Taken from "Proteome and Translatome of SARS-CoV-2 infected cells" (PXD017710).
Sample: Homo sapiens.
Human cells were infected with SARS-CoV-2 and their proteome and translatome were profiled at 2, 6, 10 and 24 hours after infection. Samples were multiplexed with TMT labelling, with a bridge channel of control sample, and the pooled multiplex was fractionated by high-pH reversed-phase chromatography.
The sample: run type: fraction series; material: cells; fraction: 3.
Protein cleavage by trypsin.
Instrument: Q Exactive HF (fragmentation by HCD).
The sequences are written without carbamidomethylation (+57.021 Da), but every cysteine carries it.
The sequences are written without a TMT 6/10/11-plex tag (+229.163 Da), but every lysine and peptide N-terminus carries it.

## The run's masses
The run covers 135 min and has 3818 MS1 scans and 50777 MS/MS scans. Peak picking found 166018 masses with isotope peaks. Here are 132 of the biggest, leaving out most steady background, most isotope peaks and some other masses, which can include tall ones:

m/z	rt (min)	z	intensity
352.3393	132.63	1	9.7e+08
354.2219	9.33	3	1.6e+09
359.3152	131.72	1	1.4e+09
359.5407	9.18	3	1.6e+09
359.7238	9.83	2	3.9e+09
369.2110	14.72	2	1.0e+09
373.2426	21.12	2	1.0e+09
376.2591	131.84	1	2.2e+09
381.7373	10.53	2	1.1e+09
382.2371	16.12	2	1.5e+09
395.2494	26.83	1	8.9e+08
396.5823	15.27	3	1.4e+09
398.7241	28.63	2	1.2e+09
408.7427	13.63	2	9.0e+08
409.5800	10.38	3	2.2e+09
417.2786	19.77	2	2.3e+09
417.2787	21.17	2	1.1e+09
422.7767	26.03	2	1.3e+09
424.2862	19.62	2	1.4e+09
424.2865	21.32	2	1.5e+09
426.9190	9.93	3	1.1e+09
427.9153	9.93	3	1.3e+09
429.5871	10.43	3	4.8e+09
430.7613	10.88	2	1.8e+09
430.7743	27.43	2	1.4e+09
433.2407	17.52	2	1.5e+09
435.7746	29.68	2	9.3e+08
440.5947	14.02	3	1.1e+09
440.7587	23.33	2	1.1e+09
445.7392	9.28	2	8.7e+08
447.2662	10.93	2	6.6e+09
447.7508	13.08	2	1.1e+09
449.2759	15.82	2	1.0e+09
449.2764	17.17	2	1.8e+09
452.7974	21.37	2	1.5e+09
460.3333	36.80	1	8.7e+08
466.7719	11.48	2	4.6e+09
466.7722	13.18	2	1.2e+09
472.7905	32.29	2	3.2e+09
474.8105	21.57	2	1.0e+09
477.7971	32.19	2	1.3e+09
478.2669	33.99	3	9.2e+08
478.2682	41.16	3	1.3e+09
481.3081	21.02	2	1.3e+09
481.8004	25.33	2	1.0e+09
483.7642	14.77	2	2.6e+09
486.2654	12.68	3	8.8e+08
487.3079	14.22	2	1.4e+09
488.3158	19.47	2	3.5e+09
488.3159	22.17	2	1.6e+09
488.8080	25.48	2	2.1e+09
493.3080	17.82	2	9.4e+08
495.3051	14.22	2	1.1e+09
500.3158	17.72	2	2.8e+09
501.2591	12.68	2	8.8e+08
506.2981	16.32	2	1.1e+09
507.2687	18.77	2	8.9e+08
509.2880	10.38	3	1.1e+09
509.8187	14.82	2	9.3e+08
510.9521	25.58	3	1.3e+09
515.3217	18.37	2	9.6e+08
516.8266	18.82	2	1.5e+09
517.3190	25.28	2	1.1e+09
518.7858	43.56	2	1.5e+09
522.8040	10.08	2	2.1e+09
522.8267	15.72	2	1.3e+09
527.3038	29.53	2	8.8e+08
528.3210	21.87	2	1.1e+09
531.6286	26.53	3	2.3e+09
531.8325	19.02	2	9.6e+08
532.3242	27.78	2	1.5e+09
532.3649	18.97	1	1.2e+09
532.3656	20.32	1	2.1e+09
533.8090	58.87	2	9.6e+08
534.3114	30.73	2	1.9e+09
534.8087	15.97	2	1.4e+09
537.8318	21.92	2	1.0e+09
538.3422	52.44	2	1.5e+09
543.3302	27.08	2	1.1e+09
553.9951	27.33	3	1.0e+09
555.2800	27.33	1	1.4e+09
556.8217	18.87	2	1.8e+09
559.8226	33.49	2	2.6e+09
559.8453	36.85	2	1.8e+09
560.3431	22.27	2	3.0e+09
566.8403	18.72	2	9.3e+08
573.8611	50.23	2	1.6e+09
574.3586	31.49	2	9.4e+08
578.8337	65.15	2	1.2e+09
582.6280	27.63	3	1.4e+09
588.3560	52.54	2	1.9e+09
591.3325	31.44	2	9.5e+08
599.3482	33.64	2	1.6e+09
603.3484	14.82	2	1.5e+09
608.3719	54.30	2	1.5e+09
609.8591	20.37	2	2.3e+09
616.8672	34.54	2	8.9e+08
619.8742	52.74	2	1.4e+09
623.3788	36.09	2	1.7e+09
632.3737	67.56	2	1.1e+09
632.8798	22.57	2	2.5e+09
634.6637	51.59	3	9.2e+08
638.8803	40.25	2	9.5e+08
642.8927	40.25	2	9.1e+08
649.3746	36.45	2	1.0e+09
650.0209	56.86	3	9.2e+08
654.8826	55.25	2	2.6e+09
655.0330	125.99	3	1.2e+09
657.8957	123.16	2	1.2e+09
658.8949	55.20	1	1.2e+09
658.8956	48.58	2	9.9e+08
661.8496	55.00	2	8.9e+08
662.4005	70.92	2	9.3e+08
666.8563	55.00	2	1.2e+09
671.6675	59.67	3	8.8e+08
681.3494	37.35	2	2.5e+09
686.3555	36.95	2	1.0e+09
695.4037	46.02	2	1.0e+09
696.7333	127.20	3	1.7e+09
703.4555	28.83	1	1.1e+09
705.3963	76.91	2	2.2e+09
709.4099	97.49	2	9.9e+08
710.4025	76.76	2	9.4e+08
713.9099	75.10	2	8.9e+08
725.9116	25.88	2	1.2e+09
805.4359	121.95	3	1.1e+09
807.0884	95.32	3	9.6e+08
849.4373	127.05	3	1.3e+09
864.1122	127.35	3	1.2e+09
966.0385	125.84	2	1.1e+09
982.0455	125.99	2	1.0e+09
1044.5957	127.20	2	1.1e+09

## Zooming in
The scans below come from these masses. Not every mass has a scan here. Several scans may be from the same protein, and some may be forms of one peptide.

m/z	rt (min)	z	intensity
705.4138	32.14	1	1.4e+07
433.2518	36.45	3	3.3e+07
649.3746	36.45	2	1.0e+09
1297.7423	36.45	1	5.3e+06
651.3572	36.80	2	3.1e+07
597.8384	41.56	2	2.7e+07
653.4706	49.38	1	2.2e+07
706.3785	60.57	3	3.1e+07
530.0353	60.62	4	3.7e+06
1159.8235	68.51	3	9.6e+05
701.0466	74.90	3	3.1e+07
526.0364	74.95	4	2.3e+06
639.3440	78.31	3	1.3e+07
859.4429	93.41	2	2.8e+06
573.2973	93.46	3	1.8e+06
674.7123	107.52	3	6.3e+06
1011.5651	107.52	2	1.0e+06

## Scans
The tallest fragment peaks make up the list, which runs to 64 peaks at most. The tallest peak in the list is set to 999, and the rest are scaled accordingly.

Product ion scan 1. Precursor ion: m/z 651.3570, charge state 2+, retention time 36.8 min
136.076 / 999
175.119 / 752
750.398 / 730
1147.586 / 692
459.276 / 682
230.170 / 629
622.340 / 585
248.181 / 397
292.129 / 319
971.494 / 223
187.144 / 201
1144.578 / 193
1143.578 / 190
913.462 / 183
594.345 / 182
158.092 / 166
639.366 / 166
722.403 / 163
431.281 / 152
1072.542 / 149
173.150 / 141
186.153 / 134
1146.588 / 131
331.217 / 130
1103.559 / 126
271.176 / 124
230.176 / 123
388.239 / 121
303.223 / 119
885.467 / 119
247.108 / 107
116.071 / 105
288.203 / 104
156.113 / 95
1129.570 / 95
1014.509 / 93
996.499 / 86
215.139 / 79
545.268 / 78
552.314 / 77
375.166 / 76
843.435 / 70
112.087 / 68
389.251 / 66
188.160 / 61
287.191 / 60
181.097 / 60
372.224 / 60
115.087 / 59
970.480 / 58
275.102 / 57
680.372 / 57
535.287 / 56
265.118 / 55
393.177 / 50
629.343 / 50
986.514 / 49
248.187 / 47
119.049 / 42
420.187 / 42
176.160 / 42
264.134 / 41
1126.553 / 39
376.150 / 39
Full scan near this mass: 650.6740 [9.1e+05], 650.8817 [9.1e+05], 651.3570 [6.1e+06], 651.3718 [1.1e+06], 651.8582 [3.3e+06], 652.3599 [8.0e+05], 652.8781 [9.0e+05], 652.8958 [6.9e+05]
Annotated peaks: 175.119 y1 +R, 288.203 y2 +I, 389.251 y3 +T, 552.314 y4 +Y, 680.372 y5 +Q, 843.435 y6 +Y, 971.494 y8 +GA, 331.217 b1 +T, 388.239 b2 +G, 459.276 b3 +A, 622.340 b4 +Y, 750.398 b5 +Q, 913.462 b6 +Y, 1014.509 b7 +T, 158.092 y1-NH3, 271.176 y2-NH3, 372.224 y3-NH3, 535.287 y4-NH3, 996.499 b7-H2O, 303.223 a1, 431.281 a3, 594.345 a4, 722.403 a5, 885.467 a6, 986.514 a7, 187.144 int(TI-CO), 215.139 int(TI), 247.108 int(YT-H2O), 264.134 int(YQ-CO), 265.118 int(YT), 292.129 int(YQ), 375.166 int(QYT-H2O), 393.177 int(QYT), 420.187 int(GAYQ), 112.087 Imm-R-NH3, 136.076 Imm-Y, 230.170 tag ion
Suggested sequence: TGAYQYTIR 99%

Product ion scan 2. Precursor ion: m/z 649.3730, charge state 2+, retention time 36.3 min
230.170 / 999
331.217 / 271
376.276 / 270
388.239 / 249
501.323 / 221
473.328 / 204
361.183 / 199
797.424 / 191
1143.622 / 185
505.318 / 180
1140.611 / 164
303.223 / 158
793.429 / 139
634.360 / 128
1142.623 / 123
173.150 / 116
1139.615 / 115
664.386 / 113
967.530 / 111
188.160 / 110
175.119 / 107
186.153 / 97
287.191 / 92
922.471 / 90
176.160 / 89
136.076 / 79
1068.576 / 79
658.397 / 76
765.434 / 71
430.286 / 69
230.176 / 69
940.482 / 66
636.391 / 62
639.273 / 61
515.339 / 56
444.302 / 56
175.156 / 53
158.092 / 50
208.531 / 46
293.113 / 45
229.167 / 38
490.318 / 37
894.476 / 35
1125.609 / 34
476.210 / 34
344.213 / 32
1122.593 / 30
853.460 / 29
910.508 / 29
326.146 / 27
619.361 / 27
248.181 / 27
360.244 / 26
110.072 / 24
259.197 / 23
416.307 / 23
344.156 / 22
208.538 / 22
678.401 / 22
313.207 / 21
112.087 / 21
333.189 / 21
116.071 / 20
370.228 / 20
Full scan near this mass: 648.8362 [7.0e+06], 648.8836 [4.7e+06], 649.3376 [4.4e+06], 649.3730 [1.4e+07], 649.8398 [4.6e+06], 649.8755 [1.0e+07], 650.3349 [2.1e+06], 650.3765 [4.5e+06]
Annotated peaks: 376.276 y1 +K, 505.318 y2 +E, 634.360 y3 +E, 797.424 y4 +Y, 910.508 y5 +I, 967.530 y6 +G, 331.217 b1 +T, 388.239 b2 +G, 501.323 b3 +I, 664.386 b4 +Y, 793.429 b5 +E, 922.471 b6 +E, 370.228 b2-H2O, 303.223 a1, 360.244 a2, 473.328 a3, 636.391 a4, 765.434 a5, 894.476 a6, 136.076 Imm-Y, 230.170 tag ion
Suggested sequence: TGIYEEK 99%

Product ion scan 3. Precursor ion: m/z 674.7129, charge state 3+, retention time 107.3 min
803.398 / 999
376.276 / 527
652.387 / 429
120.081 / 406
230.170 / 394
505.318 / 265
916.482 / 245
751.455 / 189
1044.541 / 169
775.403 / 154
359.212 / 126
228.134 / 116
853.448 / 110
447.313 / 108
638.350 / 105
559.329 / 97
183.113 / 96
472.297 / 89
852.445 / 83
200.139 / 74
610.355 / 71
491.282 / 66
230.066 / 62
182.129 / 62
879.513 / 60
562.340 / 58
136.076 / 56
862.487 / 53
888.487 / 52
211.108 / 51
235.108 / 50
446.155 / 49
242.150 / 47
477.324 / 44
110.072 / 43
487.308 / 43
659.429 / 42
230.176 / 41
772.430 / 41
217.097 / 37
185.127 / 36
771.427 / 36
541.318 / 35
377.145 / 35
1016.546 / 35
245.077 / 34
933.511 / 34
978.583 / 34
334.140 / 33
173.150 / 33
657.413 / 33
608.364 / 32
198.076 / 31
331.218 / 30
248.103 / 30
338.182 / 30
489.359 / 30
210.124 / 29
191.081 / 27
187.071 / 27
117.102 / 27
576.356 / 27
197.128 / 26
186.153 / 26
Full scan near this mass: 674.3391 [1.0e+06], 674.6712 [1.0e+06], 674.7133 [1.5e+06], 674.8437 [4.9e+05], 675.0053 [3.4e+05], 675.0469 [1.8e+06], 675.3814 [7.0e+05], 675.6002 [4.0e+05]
Annotated peaks: 376.276 y1 +K, 505.318 y2 +E, 652.387 y3 +F, 751.455 y4 +V, 879.513 y5 +Q, 978.583 y6 +V, 359.212 b1 +E, 472.297 b2 +L, 559.329 b3 +S, 803.398 b5 +DE, 916.482 b6 +I, 1044.541 b7 +Q, 487.308 y2-H2O, 862.487 y5-NH3, 541.318 b3-H2O, 331.218 a1, 775.403 a5, 888.487 a6, 1016.546 a7, 200.139 int(QV-CO), 228.134 int(QV), 242.150 int(IQ), 245.077 int(DE), 120.081 Imm-F, 230.170 tag ion
Suggested sequence: ELSDEIQVQVFEK 99%

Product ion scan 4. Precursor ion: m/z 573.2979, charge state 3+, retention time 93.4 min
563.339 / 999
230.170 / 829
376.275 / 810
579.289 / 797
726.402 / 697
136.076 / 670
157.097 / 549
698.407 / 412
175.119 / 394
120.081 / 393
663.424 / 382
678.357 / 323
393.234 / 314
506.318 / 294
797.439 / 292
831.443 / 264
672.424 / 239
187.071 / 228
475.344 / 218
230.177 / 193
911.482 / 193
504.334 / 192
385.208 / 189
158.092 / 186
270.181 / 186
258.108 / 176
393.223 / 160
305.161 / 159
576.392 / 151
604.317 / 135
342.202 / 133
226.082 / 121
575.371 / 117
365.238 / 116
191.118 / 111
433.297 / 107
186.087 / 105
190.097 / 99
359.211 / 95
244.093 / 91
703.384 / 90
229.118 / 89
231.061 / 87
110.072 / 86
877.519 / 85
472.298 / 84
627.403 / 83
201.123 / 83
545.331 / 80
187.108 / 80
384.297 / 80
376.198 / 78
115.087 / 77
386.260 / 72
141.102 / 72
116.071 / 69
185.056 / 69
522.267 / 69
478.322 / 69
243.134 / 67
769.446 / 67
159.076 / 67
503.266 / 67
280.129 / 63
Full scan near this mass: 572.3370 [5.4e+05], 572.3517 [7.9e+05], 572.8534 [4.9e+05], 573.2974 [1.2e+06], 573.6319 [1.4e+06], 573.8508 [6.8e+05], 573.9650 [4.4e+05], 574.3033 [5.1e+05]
Annotated peaks: 175.119 y1 +R, 393.223 y3 +AF, 522.267 y4 +E, 579.289 y5 +G, 678.357 y6 +V, 393.234 b1 +Y, 506.318 b2 +L, 563.339 b3 +G, 726.402 b4 +Y, 797.439 b5 +A, 911.482 b6 +N, 158.092 y1-NH3, 305.161 y2-NH3, 376.198 y3-NH3, 545.331 b3-H2O, 365.238 a1, 478.322 a2, 698.407 a4, 769.446 a5, 157.097 int(VG), 159.076 int(GE-CO), 186.087 int(AN), 187.071 int(GE), 201.123 int(EV-CO), 226.082 int(NE-H2O), 229.118 int(EV), 244.093 int(NE), 258.108 int(GEA), 120.081 Imm-F, 136.076 Imm-Y, 230.170 tag ion
Suggested sequence: YLGYANEVGEAFR 99%

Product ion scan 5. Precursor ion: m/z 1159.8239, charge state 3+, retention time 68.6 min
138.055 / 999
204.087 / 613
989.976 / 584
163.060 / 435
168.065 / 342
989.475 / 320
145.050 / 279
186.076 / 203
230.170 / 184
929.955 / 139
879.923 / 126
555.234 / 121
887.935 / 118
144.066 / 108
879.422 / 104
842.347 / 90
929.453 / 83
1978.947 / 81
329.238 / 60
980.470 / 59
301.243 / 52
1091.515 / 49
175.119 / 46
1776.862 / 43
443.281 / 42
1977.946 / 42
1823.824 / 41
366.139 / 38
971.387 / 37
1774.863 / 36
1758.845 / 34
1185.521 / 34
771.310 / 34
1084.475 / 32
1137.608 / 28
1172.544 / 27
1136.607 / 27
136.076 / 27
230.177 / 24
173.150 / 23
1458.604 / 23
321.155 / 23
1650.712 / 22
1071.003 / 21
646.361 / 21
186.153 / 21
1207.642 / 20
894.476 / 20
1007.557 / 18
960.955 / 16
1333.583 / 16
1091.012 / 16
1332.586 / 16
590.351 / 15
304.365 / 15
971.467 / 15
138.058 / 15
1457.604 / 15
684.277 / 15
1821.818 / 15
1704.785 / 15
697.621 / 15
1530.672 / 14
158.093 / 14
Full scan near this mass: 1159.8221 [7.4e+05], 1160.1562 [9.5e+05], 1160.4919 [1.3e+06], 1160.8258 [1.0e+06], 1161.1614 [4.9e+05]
Annotated peaks: 175.119 y1 +R, 555.234 y4 +GCY, 684.277 y5 +E, 771.310 y6 +S, 842.347 y7 +A, 971.387 y8 +E, 1084.475 y9 +L, 1185.521 y10 +T, 1332.586 y11 +F, 329.238 b1 +V, 443.281 b2 +N, 590.351 b3 +F, 158.093 y1-NH3, 321.155 y2-NH3, 301.243 a1, 138.055 HexNAc fragment oxonium, 144.066 HexNAc fragment oxonium, 168.065 HexNAc-2H2O oxonium, 186.076 HexNAc-H2O oxonium, 204.087 HexNAc oxonium, 366.139 HexHexNAc oxonium, 887.935 Y0^2, 989.475 Y1^2, 1091.012 Y2^2, 1774.863 Y0, 1977.946 Y1, 136.076 Imm-Y, 230.170 tag ion, 989.976 Y1^2 13C, 1333.583 y11 13C, 1978.947 Y1 13C
Suggested sequence: VN[Glycan:HexNAc2Hex8]FTLEASEGCYR 90%

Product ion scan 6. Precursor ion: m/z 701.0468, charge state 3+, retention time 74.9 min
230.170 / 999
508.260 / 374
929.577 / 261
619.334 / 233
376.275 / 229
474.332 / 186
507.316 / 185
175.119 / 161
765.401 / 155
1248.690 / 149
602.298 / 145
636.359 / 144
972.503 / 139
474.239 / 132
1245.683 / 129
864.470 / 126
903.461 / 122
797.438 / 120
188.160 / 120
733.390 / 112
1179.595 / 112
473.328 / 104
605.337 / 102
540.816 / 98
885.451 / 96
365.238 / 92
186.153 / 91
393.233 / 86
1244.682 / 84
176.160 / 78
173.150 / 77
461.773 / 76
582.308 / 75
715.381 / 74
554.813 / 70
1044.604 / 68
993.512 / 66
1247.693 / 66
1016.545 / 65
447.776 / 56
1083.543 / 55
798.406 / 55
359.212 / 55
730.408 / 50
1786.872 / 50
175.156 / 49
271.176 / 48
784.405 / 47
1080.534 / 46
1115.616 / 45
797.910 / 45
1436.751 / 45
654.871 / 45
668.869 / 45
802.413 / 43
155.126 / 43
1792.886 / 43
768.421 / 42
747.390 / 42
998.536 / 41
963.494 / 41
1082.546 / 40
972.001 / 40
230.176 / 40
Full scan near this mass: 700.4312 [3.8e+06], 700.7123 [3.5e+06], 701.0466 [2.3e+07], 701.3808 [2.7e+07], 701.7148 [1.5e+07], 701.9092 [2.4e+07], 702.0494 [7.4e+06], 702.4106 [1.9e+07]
Annotated peaks: 376.275 y1 +K, 507.316 y2 +M, 636.359 y3 +E, 765.401 y4 +E, 864.470 y5 +V, 993.512 y6 +E, 1179.595 y7 +W, 797.438 y9^2 +GK, 393.233 b1 +Y, 508.260 b2 +D, 461.773 b4^2 +GK, 554.813 b5^2 +W, 619.334 b6^2 +E, 668.869 b7^2 +V, 733.390 b8^2 +E, 797.910 b9^2 +E, 747.390 y4-H2O, 365.238 a1, 730.408 int(GKWE), 230.170 tag ion, 798.406 b9^2 13C
Suggested sequence: YDGKWEVEEMK 99%
Further peaks fit a co-eluting peptide: EDGAISTIVLR, 2+, precursor 701.91. Ions: 175.119 y1, 474.239 b2, 602.298 b4, 715.381 b5, 802.413 b6, 903.461 b7, 929.577 y9, 1016.545 b8, 1044.604 y10, 1115.616 b9

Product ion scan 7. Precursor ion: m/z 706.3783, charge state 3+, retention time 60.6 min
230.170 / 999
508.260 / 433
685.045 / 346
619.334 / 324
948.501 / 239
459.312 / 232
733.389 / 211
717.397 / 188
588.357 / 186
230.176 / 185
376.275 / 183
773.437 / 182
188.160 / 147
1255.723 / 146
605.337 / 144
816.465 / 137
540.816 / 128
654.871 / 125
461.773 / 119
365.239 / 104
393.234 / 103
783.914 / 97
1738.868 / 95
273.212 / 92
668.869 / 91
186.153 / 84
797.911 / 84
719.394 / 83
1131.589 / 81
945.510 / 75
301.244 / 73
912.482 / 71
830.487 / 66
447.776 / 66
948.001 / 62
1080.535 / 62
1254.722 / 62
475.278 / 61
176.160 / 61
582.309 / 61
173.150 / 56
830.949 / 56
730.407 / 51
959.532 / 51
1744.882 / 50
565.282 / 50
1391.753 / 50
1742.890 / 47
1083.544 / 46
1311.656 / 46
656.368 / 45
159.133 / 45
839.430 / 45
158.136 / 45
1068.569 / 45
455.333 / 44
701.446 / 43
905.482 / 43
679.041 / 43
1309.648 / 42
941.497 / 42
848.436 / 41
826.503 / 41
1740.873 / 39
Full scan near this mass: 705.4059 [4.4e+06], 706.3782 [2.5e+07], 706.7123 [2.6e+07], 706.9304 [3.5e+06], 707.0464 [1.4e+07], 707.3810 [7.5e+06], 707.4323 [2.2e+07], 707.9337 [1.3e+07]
Compared with scan 6, this peptide measures about 15.99 Da heavier. The peaks in common include scan 6's b1, b2, b4^2, b6^2, b7^2, b8^2, b9^2 and y1.
Annotated peaks: 376.275 y1 +K, 393.234 b1 +Y, 508.260 b2 +D, 565.282 b3 +G, 461.773 b4^2 +K, 619.334 b6^2 +WE, 668.869 b7^2 +V, 733.389 b8^2 +E, 797.911 b9^2 +E, 459.312 y2-CH4SO, 588.357 y3-CH4SO, 717.397 y4-CH4SO, 816.465 y5-CH4SO, 945.510 y6-CH4SO, 1131.589 y7-CH4SO, 365.239 a1, 685.045 parent-CH4SO^3, 730.407 int(GKWE), 230.170 tag ion
Suggested sequence: YDGKWEVEEM[Oxidation]K 99%

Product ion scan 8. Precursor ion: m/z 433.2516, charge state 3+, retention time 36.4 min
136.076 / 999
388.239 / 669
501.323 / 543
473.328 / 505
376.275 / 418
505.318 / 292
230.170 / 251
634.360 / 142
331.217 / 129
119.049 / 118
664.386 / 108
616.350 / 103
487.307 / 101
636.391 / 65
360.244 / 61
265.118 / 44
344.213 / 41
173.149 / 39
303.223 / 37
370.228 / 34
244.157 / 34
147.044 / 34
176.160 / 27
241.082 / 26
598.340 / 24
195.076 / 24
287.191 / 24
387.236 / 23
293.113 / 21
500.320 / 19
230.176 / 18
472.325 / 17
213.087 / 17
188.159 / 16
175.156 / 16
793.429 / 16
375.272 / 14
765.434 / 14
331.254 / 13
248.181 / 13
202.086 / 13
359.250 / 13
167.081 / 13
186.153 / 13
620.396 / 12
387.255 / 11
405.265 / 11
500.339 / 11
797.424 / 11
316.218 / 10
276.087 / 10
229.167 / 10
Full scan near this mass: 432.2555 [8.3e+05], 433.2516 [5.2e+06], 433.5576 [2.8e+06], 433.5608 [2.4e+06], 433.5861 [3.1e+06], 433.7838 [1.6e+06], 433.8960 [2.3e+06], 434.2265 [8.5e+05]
Same neutral mass as scan 2, at another charge and at about the same time. Recurring here: that scan's b2, b3, b4, b5, y1, y2, y3 and y4.
Annotated peaks: 376.275 y1 +K, 505.318 y2 +E, 634.360 y3 +E, 797.424 y4 +Y, 331.217 b1 +T, 388.239 b2 +G, 501.323 b3 +I, 664.386 b4 +Y, 793.429 b5 +E, 359.250 y1-NH3, 487.307 y2-H2O, 244.157 y2-H2O^2, 616.350 y3-H2O, 370.228 b2-H2O, 303.223 a1, 360.244 a2, 473.328 a3, 636.391 a4, 765.434 a5, 265.118 int(YE-CO), 293.113 int(YE), 136.076 Imm-Y, 230.170 tag ion
Suggested sequence: TGIYEEK 99%

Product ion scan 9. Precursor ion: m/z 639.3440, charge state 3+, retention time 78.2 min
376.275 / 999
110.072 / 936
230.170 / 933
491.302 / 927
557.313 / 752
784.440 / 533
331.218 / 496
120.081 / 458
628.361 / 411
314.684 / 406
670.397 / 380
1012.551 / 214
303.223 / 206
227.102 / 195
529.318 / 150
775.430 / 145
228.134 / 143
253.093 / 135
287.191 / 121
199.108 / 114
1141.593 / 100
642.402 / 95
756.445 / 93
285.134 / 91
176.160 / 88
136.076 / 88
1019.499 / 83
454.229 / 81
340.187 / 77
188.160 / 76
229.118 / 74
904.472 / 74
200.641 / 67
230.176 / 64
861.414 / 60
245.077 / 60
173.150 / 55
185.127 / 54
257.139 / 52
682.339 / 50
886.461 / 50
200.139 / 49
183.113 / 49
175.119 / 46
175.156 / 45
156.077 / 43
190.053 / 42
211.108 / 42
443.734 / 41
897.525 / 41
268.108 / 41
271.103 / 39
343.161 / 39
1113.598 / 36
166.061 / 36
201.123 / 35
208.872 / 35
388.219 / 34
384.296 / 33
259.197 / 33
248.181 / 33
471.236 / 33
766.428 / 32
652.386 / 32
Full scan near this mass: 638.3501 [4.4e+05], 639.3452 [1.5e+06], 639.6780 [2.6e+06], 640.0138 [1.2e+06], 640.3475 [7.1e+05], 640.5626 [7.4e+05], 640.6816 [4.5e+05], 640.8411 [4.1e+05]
Annotated peaks: 376.275 y1 +K, 491.302 y2 +D, 628.361 y3 +H, 314.684 y3^2, 775.430 y4 +F, 388.219 y4^2, 904.472 y5 +Q[Deamidated], 1019.499 y6 +D, 331.218 b1 +T, 557.313 b3 +PE, 670.397 b4 +L, 784.440 b5 +N, 897.525 b6 +L, 1012.551 b7 +D, 1141.593 b8 +Q[Deamidated], 886.461 y5-H2O, 443.734 y5-H2O^2, 652.386 b4-H2O, 766.428 b5-H2O, 303.223 a1, 529.318 a3, 642.402 a4, 756.445 a5, 1113.598 a8, 199.108 int(PE-CO), 200.139 int(LN-CO), 201.123 int(LD-CO), 227.102 int(PE), 228.134 int(LN), 229.118 int(LD), 245.077 int(DQ[Deamidated]), 253.093 int(HD), 257.139 int(FH-CO), 285.134 int(FH), 340.187 int(PEL), 343.161 int(NLD), 454.229 int(PELN), 682.339 int(PELNLD), 110.072 Imm-H, 120.081 Imm-F, 230.170 tag ion
Suggested sequence: TPELNLDQ[Deamidated]FHDK 99%

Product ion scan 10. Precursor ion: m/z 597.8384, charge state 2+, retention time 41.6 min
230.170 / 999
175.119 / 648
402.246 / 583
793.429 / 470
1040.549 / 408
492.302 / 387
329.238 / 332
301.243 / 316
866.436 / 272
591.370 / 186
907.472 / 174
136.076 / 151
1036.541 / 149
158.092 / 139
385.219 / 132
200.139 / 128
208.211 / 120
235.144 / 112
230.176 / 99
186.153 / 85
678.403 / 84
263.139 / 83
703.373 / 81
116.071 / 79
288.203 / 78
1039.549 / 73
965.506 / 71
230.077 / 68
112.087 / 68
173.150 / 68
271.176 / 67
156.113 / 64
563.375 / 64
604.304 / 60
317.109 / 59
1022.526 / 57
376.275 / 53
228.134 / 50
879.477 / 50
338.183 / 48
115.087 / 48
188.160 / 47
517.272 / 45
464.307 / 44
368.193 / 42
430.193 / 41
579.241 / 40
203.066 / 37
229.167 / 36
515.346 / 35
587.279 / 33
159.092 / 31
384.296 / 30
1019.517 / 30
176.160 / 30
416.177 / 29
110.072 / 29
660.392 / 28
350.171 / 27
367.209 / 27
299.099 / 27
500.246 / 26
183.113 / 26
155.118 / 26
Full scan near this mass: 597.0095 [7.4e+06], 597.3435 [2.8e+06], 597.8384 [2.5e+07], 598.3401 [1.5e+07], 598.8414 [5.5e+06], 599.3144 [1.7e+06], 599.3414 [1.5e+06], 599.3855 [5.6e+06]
Annotated peaks: 175.119 y1 +R, 288.203 y2 +I, 402.246 y3 +N, 517.272 y4 +D, 604.304 y5 +S, 703.373 y6 +V, 866.436 y7 +Y, 329.238 b1 +V, 492.302 b2 +Y, 591.370 b3 +V, 678.403 b4 +S, 793.429 b5 +D, 907.472 b6 +N, 158.092 y1-NH3, 271.176 y2-NH3, 385.219 y3-NH3, 500.246 y4-NH3, 587.279 y5-NH3, 660.392 b4-H2O, 301.243 a1, 464.307 a2, 563.375 a3, 879.477 a6, 200.139 int(NI-CO), 203.066 int(SD), 228.134 int(NI), 230.077 int(DN), 235.144 int(YV-CO), 263.139 int(YV), 299.099 int(SDN-H2O), 317.109 int(SDN), 350.171 int(YVS), 416.177 int(VSDN), 430.193 int(SDNI), 112.087 Imm-R-NH3, 136.076 Imm-Y, 230.170 tag ion
Suggested sequence: VYVSDNIR 99%

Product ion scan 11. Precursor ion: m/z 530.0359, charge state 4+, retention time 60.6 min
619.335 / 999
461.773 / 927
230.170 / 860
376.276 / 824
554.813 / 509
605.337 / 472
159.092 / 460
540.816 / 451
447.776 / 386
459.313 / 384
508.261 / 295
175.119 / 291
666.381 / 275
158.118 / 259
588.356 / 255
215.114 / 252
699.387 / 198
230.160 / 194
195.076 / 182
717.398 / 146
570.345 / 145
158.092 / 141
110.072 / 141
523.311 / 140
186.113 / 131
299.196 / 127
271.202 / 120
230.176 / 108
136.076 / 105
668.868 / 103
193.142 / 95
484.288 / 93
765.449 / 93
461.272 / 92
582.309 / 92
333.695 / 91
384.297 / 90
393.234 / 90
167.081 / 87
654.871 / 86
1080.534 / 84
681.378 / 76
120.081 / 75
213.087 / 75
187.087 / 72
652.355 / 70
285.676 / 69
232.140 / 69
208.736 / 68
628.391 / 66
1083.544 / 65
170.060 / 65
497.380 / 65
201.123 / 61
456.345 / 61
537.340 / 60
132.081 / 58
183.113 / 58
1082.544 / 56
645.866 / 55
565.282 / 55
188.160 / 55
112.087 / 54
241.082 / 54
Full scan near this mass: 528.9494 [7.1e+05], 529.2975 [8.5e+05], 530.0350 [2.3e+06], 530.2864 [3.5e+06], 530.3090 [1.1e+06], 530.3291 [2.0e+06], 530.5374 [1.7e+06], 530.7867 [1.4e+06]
The same neutral mass as scan 7, at another charge and at about the same time. Shared peaks include scan 7's b1, b2, b3, b4^2, b6^2, b7^2 and y1.
Annotated peaks: 376.276 y1 +K, 523.311 y2 +M[Oxidation], 652.355 y3 +E, 393.234 b1 +Y, 508.261 b2 +D, 565.282 b3 +G, 461.773 b4^2 +K, 554.813 b5^2 +W, 619.335 b6^2 +E, 668.868 b7^2 +V, 459.313 y2-CH4SO, 588.356 y3-CH4SO, 717.398 y4-CH4SO, 136.076 Imm-Y, 159.092 Imm-W, 230.170 tag ion
Suggested sequence: YDGKWEVEEM[Oxidation]K 99%

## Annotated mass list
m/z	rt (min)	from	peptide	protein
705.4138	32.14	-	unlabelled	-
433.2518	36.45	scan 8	TGIYEEK	CANX
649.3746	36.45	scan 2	TGIYEEK	CANX
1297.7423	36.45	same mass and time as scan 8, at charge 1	TGIYEEK	CANX
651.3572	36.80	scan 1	TGAYQYTIR	NUP210
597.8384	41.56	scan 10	VYVSDNIR	NUP210
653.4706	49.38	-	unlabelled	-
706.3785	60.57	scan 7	YDGKWEVEEM[Oxidation]K	CANX
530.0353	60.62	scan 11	YDGKWEVEEM[Oxidation]K	CANX
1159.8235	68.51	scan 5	VN[Glycan:HexNAc2Hex8]FTLEASEGCYR	NUP210
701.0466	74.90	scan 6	YDGKWEVEEMK	CANX
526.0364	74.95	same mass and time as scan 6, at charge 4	YDGKWEVEEMK	CANX
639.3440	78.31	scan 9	TPELNLDQ[Deamidated]FHDK	CANX
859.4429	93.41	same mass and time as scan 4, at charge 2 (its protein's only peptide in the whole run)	YLGYANEVGEAFR	MTFP1 (rests on one peptide)
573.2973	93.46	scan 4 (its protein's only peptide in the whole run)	YLGYANEVGEAFR	MTFP1 (rests on one peptide)
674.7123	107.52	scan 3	ELSDEIQVQVFEK	NUP210
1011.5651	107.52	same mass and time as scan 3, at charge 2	ELSDEIQVQVFEK	NUP210

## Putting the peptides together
- Scans 1, 3, 5 and 10: 4 peptides of Nuclear pore membrane glycoprotein 210 (NUP210, Q8TEM1). These scans cover residues 43-55, 380-387, 469-477 and 1273-1285 of its 1887 residues.
- Scans 2, 6, 7, 8, 9 and 11: 3 peptides of Calnexin (CANX, P27824). These scans cover residues 100-110, 171-182 and 211-217 of its 592 residues.